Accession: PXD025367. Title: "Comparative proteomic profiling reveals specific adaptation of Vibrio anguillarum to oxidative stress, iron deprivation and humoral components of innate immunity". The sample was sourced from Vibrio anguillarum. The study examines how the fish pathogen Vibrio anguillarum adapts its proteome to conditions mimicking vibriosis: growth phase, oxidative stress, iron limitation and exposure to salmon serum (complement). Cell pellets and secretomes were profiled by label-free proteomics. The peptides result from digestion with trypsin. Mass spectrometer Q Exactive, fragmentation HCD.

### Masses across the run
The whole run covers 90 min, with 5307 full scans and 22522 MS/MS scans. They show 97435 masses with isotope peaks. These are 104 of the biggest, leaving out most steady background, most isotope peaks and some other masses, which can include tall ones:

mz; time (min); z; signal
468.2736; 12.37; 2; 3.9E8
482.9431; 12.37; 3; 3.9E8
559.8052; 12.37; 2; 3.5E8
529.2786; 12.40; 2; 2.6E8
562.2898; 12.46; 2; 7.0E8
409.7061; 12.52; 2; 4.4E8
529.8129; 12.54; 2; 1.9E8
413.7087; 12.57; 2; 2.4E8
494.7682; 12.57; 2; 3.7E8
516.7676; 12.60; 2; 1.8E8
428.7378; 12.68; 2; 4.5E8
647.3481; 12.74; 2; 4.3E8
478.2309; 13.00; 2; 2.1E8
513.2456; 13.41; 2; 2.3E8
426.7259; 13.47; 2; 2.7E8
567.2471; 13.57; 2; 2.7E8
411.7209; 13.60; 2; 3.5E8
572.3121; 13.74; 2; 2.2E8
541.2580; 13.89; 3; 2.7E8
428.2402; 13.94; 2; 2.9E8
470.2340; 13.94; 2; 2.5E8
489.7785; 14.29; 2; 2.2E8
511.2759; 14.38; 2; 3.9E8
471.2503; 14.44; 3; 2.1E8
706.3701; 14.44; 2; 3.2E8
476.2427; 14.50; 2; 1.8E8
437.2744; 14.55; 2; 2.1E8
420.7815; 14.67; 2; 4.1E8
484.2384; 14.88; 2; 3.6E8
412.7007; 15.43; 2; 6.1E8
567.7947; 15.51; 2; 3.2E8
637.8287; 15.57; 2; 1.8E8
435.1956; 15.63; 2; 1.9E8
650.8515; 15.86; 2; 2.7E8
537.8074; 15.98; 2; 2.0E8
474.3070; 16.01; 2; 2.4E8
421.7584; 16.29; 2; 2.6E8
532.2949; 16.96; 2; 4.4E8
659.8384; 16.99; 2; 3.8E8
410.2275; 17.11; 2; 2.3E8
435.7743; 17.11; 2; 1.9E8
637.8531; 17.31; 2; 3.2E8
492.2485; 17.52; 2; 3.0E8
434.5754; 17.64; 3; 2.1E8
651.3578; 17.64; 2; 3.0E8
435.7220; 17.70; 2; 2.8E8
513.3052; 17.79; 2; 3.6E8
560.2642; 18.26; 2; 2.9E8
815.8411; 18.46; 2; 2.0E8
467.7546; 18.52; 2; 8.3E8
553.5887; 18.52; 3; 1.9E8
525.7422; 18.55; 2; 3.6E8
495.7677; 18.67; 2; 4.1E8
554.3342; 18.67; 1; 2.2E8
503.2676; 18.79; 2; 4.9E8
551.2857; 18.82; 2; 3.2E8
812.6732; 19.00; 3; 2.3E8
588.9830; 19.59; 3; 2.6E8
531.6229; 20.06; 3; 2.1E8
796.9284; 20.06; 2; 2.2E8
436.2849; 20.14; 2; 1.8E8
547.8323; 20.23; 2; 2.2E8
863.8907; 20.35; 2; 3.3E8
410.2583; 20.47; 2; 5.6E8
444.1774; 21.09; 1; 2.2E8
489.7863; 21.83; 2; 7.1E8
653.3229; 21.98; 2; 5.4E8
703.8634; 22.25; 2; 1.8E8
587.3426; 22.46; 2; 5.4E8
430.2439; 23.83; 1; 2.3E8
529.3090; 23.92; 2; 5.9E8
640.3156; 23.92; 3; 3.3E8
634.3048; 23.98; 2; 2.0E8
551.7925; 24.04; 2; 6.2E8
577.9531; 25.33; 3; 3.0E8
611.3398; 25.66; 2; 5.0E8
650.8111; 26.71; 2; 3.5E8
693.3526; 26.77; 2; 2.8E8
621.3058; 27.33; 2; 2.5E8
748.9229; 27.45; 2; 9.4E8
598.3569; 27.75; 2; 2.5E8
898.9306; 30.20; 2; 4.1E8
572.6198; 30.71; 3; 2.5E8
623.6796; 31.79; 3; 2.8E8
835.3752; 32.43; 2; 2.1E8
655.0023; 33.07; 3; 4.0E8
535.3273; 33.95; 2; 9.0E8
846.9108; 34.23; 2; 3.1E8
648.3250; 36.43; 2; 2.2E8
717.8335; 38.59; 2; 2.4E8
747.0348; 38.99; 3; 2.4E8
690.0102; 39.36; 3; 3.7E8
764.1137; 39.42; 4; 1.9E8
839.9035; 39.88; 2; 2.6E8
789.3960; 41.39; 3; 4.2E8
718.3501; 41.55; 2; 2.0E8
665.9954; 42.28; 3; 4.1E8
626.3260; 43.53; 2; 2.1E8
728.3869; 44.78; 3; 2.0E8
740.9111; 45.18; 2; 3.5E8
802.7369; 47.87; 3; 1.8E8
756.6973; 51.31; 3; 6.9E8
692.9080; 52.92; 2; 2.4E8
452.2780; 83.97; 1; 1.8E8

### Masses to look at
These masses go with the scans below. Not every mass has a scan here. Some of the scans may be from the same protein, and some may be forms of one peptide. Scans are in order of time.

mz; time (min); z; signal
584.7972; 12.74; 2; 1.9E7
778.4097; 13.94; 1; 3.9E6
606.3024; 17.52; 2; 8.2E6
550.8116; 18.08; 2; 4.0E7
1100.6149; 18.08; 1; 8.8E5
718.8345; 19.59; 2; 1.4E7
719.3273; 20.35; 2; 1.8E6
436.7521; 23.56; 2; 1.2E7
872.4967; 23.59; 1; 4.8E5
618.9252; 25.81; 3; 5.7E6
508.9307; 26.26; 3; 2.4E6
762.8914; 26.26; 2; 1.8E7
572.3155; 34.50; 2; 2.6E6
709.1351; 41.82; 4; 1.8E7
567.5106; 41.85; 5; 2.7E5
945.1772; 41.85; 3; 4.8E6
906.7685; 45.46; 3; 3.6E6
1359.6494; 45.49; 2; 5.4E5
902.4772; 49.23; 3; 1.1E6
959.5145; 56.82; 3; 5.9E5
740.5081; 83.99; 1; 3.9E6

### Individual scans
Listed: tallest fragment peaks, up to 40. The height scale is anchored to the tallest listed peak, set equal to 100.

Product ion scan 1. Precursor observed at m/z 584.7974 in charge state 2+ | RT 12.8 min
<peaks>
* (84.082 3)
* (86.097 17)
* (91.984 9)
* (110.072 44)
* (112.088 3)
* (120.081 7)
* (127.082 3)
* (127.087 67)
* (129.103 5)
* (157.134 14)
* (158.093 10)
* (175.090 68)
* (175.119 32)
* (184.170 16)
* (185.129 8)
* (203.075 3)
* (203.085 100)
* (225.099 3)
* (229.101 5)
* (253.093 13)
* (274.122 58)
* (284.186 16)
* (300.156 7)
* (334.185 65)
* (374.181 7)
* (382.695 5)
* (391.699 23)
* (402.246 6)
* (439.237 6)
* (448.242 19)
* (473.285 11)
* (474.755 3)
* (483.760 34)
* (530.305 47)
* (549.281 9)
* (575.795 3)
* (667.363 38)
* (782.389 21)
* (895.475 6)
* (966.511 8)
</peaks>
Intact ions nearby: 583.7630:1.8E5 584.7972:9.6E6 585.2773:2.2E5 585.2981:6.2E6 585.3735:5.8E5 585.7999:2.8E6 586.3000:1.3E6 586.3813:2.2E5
Assigned peaks: {"175.119": "y1 +R", "402.246": "y4 +AGV", "473.285": "y5 +A", "530.305": "y6 +G", "667.363": "y7 +H", "334.185": "y7++", "782.389": "y8 +D", "391.699": "y8++", "895.475": "y9 +L", "448.242": "y9++", "966.511": "y10 +A", "483.760": "y10++", "549.281": "y11++ +M", "203.085": "b2 +AM", "274.122": "b3 +A", "158.093": "y1-NH3", "382.695": "y8-H2O++", "439.237": "y9-H2O++", "474.755": "y10-H2O++", "175.090": "a2", "575.795": "prec-H2O++", "157.134": "internal AL-CO", "185.129": "internal AL", "225.099": "internal DH-CO", "253.093": "internal DH", "300.156": "internal ALD", "86.097": "Imm-L/I", "110.072": "Imm-H", "112.088": "Imm-R-NH3"}
Likeliest peptide: AMALDHGAAGVR - 0.99

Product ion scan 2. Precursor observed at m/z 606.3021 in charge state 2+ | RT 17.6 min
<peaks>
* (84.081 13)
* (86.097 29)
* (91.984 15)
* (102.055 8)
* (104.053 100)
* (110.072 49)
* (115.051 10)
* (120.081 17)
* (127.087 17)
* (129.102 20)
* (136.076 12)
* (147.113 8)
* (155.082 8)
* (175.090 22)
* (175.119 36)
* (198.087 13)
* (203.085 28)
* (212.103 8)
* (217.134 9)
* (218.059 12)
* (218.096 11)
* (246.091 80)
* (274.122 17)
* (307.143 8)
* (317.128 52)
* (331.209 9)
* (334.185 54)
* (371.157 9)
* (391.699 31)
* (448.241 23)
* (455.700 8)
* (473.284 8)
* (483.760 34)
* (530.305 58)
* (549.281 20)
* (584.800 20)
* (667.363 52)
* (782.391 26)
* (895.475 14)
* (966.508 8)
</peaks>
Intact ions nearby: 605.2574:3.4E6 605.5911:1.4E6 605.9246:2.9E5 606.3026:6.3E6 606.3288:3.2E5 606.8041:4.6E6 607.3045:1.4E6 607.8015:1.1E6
Compared with scan 1, the neutral mass is about 43.01 Da heavier. Recurring here: scan 1's y7++, y8, y8++, y9, y9++, y10, y10++ and y11++. Shifted by that mass: scan 1's b2 to 246.091, b3 to 317.128.
Assigned peaks: {"175.119": "y1 +R", "331.209": "y3 +GV", "473.284": "y5 +AA", "530.305": "y6 +G", "667.363": "y7 +H", "334.185": "y7++", "782.391": "y8 +D", "391.699": "y8++", "895.475": "y9 +L", "448.241": "y9++", "966.508": "y10 +A", "483.760": "y10++", "549.281": "y11++ +M", "115.051": "b1 +[+43.0058]-A", "246.091": "b2 +M", "317.128": "b3 +A", "218.096": "a2", "175.090": "internal MA-CO", "203.085": "internal MA", "86.097": "Imm-L/I", "104.053": "Imm-M", "110.072": "Imm-H"}
Likeliest peptide: [+43.0058]-AMALDHGAAGVR - 0.90

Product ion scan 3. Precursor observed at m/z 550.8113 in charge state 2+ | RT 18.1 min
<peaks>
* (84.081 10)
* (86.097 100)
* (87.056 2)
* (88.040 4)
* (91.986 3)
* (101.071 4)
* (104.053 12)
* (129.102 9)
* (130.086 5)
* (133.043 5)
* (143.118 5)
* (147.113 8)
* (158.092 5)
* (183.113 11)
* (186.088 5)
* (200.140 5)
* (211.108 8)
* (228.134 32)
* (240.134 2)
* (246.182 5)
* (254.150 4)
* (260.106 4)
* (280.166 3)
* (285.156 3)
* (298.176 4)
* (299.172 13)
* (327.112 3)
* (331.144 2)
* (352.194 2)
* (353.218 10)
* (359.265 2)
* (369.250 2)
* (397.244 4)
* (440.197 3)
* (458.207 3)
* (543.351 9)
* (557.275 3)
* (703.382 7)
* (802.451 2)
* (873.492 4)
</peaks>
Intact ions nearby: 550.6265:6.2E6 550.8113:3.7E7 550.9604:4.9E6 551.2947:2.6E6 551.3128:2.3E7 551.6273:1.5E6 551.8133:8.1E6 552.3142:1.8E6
Assigned peaks: {"147.113": "y1 +K", "246.182": "y2 +V", "359.265": "y3 +L", "543.351": "y5 +PS", "703.382": "y6 +C[+57.0215]", "352.194": "y6++", "802.451": "y7 +V", "873.492": "y8 +A", "228.134": "b2 +IN", "299.172": "b3 +A", "129.102": "y1-H2O", "130.086": "y1-NH3", "211.108": "b2-NH3", "200.140": "a2", "158.092": "internal NA-CO", "186.088": "internal NA", "260.106": "internal VC[+57.0215]", "280.166": "internal PSL-H2O", "285.156": "internal NAV", "298.176": "internal PSL", "331.144": "internal AVC[+57.0215]", "397.244": "internal PSLV", "458.207": "internal C[+57.0215]PSL", "84.081": "Imm-K-NH3", "86.097": "Imm-L/I", "87.056": "Imm-N", "133.043": "Imm-C(cam)"}
Likeliest peptide: INAVC[+57.0215]PSLVK - 0.99

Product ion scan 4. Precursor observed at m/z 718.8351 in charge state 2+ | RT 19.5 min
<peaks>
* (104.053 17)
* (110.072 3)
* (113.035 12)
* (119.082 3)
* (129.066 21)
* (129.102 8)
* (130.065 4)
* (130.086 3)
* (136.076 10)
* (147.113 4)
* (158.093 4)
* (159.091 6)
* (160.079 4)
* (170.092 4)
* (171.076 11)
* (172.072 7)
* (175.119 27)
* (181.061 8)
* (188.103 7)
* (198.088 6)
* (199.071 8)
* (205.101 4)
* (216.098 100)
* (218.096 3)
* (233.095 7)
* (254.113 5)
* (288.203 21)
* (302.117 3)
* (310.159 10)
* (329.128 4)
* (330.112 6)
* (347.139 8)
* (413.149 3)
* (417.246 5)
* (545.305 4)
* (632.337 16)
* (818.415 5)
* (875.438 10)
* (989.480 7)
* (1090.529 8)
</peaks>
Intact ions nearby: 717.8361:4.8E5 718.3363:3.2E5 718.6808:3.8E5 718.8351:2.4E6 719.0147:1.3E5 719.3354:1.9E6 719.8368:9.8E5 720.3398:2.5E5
Assigned peaks: {"175.119": "y1 +R", "288.203": "y2 +I", "417.246": "y3 +E", "545.305": "y4 +Q", "632.337": "y5 +S", "818.415": "y6 +W", "875.438": "y7 +G", "989.480": "y8 +N", "1090.529": "y9 +T", "216.098": "b2 +TN", "347.139": "b3 +M", "158.093": "y1-NH3", "198.088": "b2-H2O", "199.071": "b2-NH3", "329.128": "b3-H2O", "330.112": "b3-NH3", "188.103": "a2", "172.072": "internal NG", "205.101": "internal MT-CO", "233.095": "internal MT", "104.053": "Imm-M", "159.091": "Imm-W"}
Likeliest peptide: TNMTNGWSQEIR - 0.99

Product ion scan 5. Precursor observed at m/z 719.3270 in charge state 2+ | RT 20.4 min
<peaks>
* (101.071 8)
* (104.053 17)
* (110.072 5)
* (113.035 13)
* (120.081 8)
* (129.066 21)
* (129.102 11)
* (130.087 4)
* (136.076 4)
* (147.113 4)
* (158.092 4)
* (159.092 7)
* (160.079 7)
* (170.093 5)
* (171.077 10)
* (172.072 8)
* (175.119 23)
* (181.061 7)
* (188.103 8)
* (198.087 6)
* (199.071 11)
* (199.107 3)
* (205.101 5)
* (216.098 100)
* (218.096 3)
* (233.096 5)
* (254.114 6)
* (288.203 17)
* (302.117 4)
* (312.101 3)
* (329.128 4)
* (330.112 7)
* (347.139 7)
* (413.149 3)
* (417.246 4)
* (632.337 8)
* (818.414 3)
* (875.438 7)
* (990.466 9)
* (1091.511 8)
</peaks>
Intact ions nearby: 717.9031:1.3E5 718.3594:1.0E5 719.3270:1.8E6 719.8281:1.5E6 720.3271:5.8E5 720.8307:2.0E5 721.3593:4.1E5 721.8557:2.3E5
Compared with scan 4, this peptide measures about 0.98 Da heavier. The peaks in common include scan 4's b2, b3, y1, y2, y3, y5, y6 and y7. Shifted by that mass: scan 4's y8 to 990.466, y9 to 1091.511.
Assigned peaks: {"175.119": "y1 +R", "288.203": "y2 +I", "417.246": "y3 +E", "632.337": "y5 +SQ", "818.414": "y6 +W", "875.438": "y7 +G", "990.466": "y8 +N[+0.9840]", "1091.511": "y9 +T", "216.098": "b2 +TN", "347.139": "b3 +M", "158.092": "y1-NH3", "198.087": "b2-H2O", "199.071": "b2-NH3", "329.128": "b3-H2O", "330.112": "b3-NH3", "188.103": "a2", "205.101": "internal MT-CO", "233.096": "internal MT", "101.071": "Imm-Q", "104.053": "Imm-M", "159.092": "Imm-W"}
Likeliest peptide: TNMTN[+0.9840]GWSQEIR - 0.99

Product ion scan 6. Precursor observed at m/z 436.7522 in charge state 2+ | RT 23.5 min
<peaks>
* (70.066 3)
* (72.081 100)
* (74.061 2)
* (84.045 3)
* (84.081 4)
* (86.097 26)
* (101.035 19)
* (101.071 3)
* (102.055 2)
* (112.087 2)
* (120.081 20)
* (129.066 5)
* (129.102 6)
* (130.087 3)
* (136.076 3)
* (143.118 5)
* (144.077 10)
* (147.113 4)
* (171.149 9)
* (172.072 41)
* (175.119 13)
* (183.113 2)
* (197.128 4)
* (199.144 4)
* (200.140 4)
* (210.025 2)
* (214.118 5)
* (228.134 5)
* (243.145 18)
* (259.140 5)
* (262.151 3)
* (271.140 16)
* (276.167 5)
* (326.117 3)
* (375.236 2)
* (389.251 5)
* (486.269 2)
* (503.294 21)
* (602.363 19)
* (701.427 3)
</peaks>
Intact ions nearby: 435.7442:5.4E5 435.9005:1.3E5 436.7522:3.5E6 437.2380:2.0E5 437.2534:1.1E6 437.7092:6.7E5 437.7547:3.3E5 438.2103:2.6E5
Assigned peaks: {"175.119": "y1 +R", "276.167": "y2 +T", "389.251": "y3 +L", "503.294": "y4 +N", "602.363": "y5 +V", "701.427": "y6 +V", "101.035": "b1 +[+43.0058]-G", "172.072": "b2 +A", "271.140": "b3 +V", "259.140": "y2-NH3", "486.269": "y4-NH3", "144.077": "a2", "243.145": "a3", "171.149": "internal VV-CO", "199.144": "internal VV", "200.140": "internal NL-CO", "214.118": "internal VN", "228.134": "internal NL", "72.081": "Imm-V", "74.061": "Imm-T", "86.097": "Imm-L/I", "112.087": "Imm-R-NH3"}
Likeliest peptide: [+43.0058]-GAVVNLTR - 0.85

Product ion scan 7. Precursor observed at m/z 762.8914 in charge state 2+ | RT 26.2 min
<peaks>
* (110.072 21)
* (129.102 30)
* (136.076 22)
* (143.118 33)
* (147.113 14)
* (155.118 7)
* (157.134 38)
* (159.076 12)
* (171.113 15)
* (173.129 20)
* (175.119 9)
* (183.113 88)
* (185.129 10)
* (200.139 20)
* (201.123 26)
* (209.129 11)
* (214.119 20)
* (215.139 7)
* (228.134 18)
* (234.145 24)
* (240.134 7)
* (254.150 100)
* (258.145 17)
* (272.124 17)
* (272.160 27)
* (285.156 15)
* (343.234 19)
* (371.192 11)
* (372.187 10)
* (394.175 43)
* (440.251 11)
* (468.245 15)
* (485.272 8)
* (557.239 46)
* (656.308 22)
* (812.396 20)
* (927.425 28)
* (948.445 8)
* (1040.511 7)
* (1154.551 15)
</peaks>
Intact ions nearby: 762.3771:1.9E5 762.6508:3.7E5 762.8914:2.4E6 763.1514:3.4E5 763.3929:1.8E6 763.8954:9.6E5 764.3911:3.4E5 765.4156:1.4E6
Assigned peaks: {"147.113": "y1 +K", "234.145": "y2 +S", "394.175": "y3 +C[+57.0215]", "557.239": "y4 +Y", "656.308": "y5 +V", "812.396": "y7 +GV", "927.425": "y8 +D", "1040.511": "y9 +I", "1154.551": "y10 +N", "201.123": "b2 +IS", "272.160": "b3 +A", "485.272": "b5 +VN", "129.102": "y1-H2O", "183.113": "b2-H2O", "254.150": "b3-H2O", "468.245": "b5-NH3", "173.129": "a2", "143.118": "internal AV-CO", "159.076": "internal SA", "171.113": "internal AV", "200.139": "internal NI-CO", "214.119": "internal VN", "228.134": "internal NI", "240.134": "internal SAV-H2O", "258.145": "internal SAV", "272.124": "internal DGV", "285.156": "internal AVN", "371.192": "internal DGVV", "372.187": "internal SAVN", "136.076": "Imm-Y"}
Likeliest peptide: ISAVNIDGVVYC[+57.0215]SK - 0.99

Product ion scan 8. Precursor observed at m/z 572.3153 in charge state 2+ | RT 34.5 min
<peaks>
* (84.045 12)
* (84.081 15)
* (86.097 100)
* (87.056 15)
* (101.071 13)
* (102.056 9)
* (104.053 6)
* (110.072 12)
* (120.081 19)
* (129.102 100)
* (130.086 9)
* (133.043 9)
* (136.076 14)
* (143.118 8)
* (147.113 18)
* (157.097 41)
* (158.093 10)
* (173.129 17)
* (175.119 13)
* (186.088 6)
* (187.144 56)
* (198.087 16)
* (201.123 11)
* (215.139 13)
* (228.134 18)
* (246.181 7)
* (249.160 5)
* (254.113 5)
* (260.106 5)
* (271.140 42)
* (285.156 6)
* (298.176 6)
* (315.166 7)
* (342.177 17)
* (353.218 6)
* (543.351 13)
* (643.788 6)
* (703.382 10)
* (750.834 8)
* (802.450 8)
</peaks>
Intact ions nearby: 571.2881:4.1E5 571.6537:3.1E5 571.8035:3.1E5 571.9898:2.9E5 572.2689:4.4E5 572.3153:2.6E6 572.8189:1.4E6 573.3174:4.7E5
Against scan 3, this peptide measures about 43.01 Da heavier. Shared peaks include that scan's y1, y2, y5, y6 and y7. Moved by the same mass: scan 3's b2 to 271.140, b3 to 342.177.
Assigned peaks: {"147.113": "y1 +K", "246.181": "y2 +V", "543.351": "y5 +PSL", "703.382": "y6 +C[+57.0215]", "802.450": "y7 +V", "157.097": "b1 +[+43.0058]-I", "271.140": "b2 +N", "342.177": "b3 +A", "130.086": "y1-NH3", "254.113": "b2-NH3", "129.102": "a1", "158.093": "internal NA-CO", "173.129": "internal SL-CO", "186.088": "internal NA", "201.123": "internal SL", "260.106": "internal VC[+57.0215]", "285.156": "internal NAV", "298.176": "internal PSL", "84.081": "Imm-K-NH3", "86.097": "Imm-L/I", "87.056": "Imm-N", "133.043": "Imm-C(cam)"}
Likeliest peptide: [+43.0058]-INAVC[+57.0215]PSLVK - 0.85

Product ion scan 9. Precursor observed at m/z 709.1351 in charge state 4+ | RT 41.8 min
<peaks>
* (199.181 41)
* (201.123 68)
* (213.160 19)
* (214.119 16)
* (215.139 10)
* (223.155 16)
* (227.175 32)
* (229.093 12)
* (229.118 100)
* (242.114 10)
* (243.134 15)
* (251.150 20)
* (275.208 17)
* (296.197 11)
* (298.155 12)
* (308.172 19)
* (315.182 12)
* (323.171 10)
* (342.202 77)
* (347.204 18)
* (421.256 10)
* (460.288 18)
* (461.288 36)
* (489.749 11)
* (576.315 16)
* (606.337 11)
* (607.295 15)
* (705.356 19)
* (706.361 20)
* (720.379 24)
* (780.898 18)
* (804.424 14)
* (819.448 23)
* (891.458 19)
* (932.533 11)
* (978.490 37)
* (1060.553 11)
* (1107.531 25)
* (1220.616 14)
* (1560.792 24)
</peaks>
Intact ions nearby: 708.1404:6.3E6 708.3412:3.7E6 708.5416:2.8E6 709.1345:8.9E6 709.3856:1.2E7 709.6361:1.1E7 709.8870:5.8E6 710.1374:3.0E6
Assigned peaks: {"275.208": "y2 +KK", "461.288": "y3 +W", "576.315": "y4 +D", "705.356": "y5 +E", "804.424": "y6 +V", "891.458": "y7 +S", "978.490": "y8 +S", "489.749": "y8++", "1107.531": "y9 +E", "1220.616": "y10 +L", "1560.792": "y14", "780.898": "y14++", "229.118": "b2 +LD", "342.202": "b3 +I", "201.123": "a2", "199.181": "internal IL-CO", "213.160": "internal LV", "214.119": "internal VN", "215.139": "internal LE-CO", "223.155": "internal IH-CO", "227.175": "internal IL", "229.093": "internal NN", "242.114": "internal PGS", "243.134": "internal LE", "251.150": "internal IH", "308.172": "internal GIH", "315.182": "internal WK", "421.256": "internal GIHI"}
Likeliest peptide: LDILVNNAGIHIPGSVLESSVEDWKK - 0.90

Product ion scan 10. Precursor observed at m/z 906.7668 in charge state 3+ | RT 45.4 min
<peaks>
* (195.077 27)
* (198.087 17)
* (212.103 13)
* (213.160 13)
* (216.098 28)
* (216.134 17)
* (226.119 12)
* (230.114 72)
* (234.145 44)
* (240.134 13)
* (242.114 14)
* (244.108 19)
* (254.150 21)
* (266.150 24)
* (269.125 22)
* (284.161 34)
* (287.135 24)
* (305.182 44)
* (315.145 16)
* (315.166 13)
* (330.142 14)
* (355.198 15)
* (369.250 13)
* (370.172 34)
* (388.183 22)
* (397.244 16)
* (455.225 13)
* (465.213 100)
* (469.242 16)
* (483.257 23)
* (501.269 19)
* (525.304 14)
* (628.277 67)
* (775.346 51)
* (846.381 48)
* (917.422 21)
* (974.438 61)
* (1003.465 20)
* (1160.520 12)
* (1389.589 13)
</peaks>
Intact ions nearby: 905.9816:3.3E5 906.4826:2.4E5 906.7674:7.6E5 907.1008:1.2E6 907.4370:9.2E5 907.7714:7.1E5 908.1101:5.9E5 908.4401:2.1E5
Assigned peaks: {"234.145": "y2 +SK", "305.182": "y3 +A", "465.213": "y4 +C[+57.0215]", "628.277": "y5 +Y", "775.346": "y6 +F", "846.381": "y7 +A", "917.422": "y8 +A", "974.438": "y9 +G", "1160.520": "y10 +W", "1389.589": "y13 +GGD", "230.114": "b2 +TQ", "287.135": "b3 +G", "388.183": "b4 +T", "501.269": "b5 +I", "216.134": "y2-H2O", "212.103": "b2-H2O", "269.125": "b3-H2O", "370.172": "b4-H2O", "483.257": "b5-H2O", "198.087": "internal NT-H2O", "213.160": "internal IV", "216.098": "internal NT", "244.108": "internal WG", "315.145": "internal WGA", "315.166": "internal VNT"}
Likeliest peptide: TQGTIVNTASVSGLGGDWGAAFYC[+57.0215]ASK - 0.99

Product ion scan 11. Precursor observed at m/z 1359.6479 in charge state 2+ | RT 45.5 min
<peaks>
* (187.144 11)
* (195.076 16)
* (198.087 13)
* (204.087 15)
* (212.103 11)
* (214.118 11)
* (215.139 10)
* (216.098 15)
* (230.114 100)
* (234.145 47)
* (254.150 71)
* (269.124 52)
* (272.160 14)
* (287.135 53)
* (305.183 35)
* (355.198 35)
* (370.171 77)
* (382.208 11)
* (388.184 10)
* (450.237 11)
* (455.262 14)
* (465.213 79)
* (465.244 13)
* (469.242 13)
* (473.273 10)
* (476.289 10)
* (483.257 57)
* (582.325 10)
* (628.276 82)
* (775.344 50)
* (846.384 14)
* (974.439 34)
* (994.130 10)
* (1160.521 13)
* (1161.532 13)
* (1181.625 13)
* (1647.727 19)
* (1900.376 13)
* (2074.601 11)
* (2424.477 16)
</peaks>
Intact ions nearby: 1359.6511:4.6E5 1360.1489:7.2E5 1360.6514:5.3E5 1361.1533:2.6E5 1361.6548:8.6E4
The same neutral mass as scan 10, at another charge and at about the same time. Shared peaks include scan 10's y2, y3, y4, y5, y6, y7, y9 and y10.
Assigned peaks: {"234.145": "y2 +SK", "305.183": "y3 +A", "465.213": "y4 +C[+57.0215]", "628.276": "y5 +Y", "775.344": "y6 +F", "846.384": "y7 +A", "974.439": "y9 +GA", "1160.521": "y10 +W", "230.114": "b2 +TQ", "287.135": "b3 +G", "388.184": "b4 +T", "212.103": "b2-H2O", "269.124": "b3-H2O", "370.171": "b4-H2O", "483.257": "b5-H2O", "582.325": "b6-H2O", "187.144": "internal TI-CO", "198.087": "internal NT-H2O", "214.118": "internal VN", "215.139": "internal TI", "216.098": "internal NT", "254.150": "internal GTI-H2O", "272.160": "internal GTI", "1161.532": "y10 iso1"}
Likeliest peptide: TQGTIVNTASVSGLGGDWGAAFYC[+57.0215]ASK - 0.90

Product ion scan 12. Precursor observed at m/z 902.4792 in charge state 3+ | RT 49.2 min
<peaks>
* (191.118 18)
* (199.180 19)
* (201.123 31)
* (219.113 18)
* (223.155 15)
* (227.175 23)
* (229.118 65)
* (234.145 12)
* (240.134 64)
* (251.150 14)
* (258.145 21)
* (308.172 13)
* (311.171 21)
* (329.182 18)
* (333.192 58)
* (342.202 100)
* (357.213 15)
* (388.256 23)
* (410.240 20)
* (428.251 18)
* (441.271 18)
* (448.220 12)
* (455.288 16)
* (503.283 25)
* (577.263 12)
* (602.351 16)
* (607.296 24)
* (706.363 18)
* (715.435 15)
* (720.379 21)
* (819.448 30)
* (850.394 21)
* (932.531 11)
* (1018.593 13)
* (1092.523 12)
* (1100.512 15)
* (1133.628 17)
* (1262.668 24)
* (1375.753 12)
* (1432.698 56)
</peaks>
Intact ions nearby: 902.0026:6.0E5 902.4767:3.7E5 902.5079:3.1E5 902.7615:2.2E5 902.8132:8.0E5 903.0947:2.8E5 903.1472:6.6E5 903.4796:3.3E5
Against scan 9, the neutral mass is about 128.10 Da lighter. Shared peaks include that scan's b2 and b3. Moved by the same mass: scan 9's y3 to 333.192 (y2 here), y4 to 448.220 (y3 here), y5 to 577.263 (y4 here), y8 to 850.394 (y7 here), y10 to 1092.523 (y9 here).
Assigned peaks: {"333.192": "y2 +WK", "448.220": "y3 +D", "577.263": "y4 +E", "850.394": "y7 +SSV", "1092.523": "y9 +LE", "1432.698": "y13", "229.118": "b2 +LD", "342.202": "b3 +I", "455.288": "b4 +L", "201.123": "a2", "308.172": "internal GIH", "357.213": "internal GSVL", "441.271": "internal DILV"}
Likeliest peptide: LDILVNNAGIHIPGSVLESSVEDWK - 0.90

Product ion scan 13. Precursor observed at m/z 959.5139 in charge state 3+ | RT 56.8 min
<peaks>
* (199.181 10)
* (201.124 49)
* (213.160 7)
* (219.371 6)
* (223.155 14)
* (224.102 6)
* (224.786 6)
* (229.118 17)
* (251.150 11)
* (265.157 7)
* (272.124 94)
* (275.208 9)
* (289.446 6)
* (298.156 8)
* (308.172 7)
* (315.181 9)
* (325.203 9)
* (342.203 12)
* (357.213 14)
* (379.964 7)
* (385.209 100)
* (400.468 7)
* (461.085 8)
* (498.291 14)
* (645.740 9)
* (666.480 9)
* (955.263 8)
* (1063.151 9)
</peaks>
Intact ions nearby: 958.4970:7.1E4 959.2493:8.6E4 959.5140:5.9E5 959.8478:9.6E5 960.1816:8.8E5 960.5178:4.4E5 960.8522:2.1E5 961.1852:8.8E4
Assigned peaks: {"275.208": "y2 +KK", "272.124": "b2 +[+43.0058]-LD", "385.209": "b3 +I", "498.291": "b4 +L", "357.213": "a3", "201.124": "internal DI-CO", "213.160": "internal LV", "223.155": "internal IH-CO", "229.118": "internal DI", "251.150": "internal IH", "308.172": "internal GIH", "315.181": "internal WK", "342.203": "internal DIL"}
Likeliest peptide: [+43.0058]-LDILVNNAGIHIPGSVLESSVEDWKK - 0.35

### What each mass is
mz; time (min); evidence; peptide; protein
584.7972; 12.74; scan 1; AMALDHGAAGVR; Oxidoreductase short-chain dehydrogenase/reductase (E9NWK4)
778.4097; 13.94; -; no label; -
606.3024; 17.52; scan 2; [+43.0058]-AMALDHGAAGVR; Oxidoreductase short-chain dehydrogenase/reductase (E9NWK4)
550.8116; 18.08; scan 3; INAVC[+57.0215]PSLVK; Oxidoreductase short-chain dehydrogenase/reductase (E9NWK4)
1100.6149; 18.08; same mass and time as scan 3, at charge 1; INAVC[+57.0215]PSLVK; Oxidoreductase short-chain dehydrogenase/reductase (E9NWK4)
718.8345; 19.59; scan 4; TNMTNGWSQEIR; Oxidoreductase short-chain dehydrogenase/reductase (E9NWK4)
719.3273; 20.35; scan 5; TNMTN[+0.9840]GWSQEIR; Oxidoreductase short-chain dehydrogenase/reductase (E9NWK4)
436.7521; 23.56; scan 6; [+43.0058]-GAVVNLTR; Oxidoreductase short-chain dehydrogenase/reductase (E9NWK4)
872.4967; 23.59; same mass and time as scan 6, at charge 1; [+43.0058]-GAVVNLTR; Oxidoreductase short-chain dehydrogenase/reductase (E9NWK4)
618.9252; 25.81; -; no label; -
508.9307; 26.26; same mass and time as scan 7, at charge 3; ISAVNIDGVVYC[+57.0215]SK; Oxidoreductase short-chain dehydrogenase/reductase (E9NWK4)
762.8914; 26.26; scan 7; ISAVNIDGVVYC[+57.0215]SK; Oxidoreductase short-chain dehydrogenase/reductase (E9NWK4)
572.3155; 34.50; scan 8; [+43.0058]-INAVC[+57.0215]PSLVK; Oxidoreductase short-chain dehydrogenase/reductase (E9NWK4)
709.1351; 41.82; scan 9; LDILVNNAGIHIPGSVLESSVEDWKK; Oxidoreductase short-chain dehydrogenase/reductase (E9NWK4)
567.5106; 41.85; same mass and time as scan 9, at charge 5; LDILVNNAGIHIPGSVLESSVEDWKK; Oxidoreductase short-chain dehydrogenase/reductase (E9NWK4)
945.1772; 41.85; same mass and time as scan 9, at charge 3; LDILVNNAGIHIPGSVLESSVEDWKK; Oxidoreductase short-chain dehydrogenase/reductase (E9NWK4)
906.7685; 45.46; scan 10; TQGTIVNTASVSGLGGDWGAAFYC[+57.0215]ASK; Oxidoreductase short-chain dehydrogenase/reductase (E9NWK4)
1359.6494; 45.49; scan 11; TQGTIVNTASVSGLGGDWGAAFYC[+57.0215]ASK; Oxidoreductase short-chain dehydrogenase/reductase (E9NWK4)
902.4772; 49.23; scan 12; LDILVNNAGIHIPGSVLESSVEDWK; Oxidoreductase short-chain dehydrogenase/reductase (E9NWK4)
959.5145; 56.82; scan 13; [+43.0058]-LDILVNNAGIHIPGSVLESSVEDWKK (only a guess); Oxidoreductase short-chain dehydrogenase/reductase (E9NWK4), if the peptide is right
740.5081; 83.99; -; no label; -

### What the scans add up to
- Scans 1, 2, 3, 4, 5, 6, 7, 8, 9, 10, 11 and 12: 8 peptides of Oxidoreductase short-chain dehydrogenase/reductase (EAY07_06550, E9NWK4). These scans cover residues 82-121 and 130-198 of its 252 residues. Scan 13 may belong here too.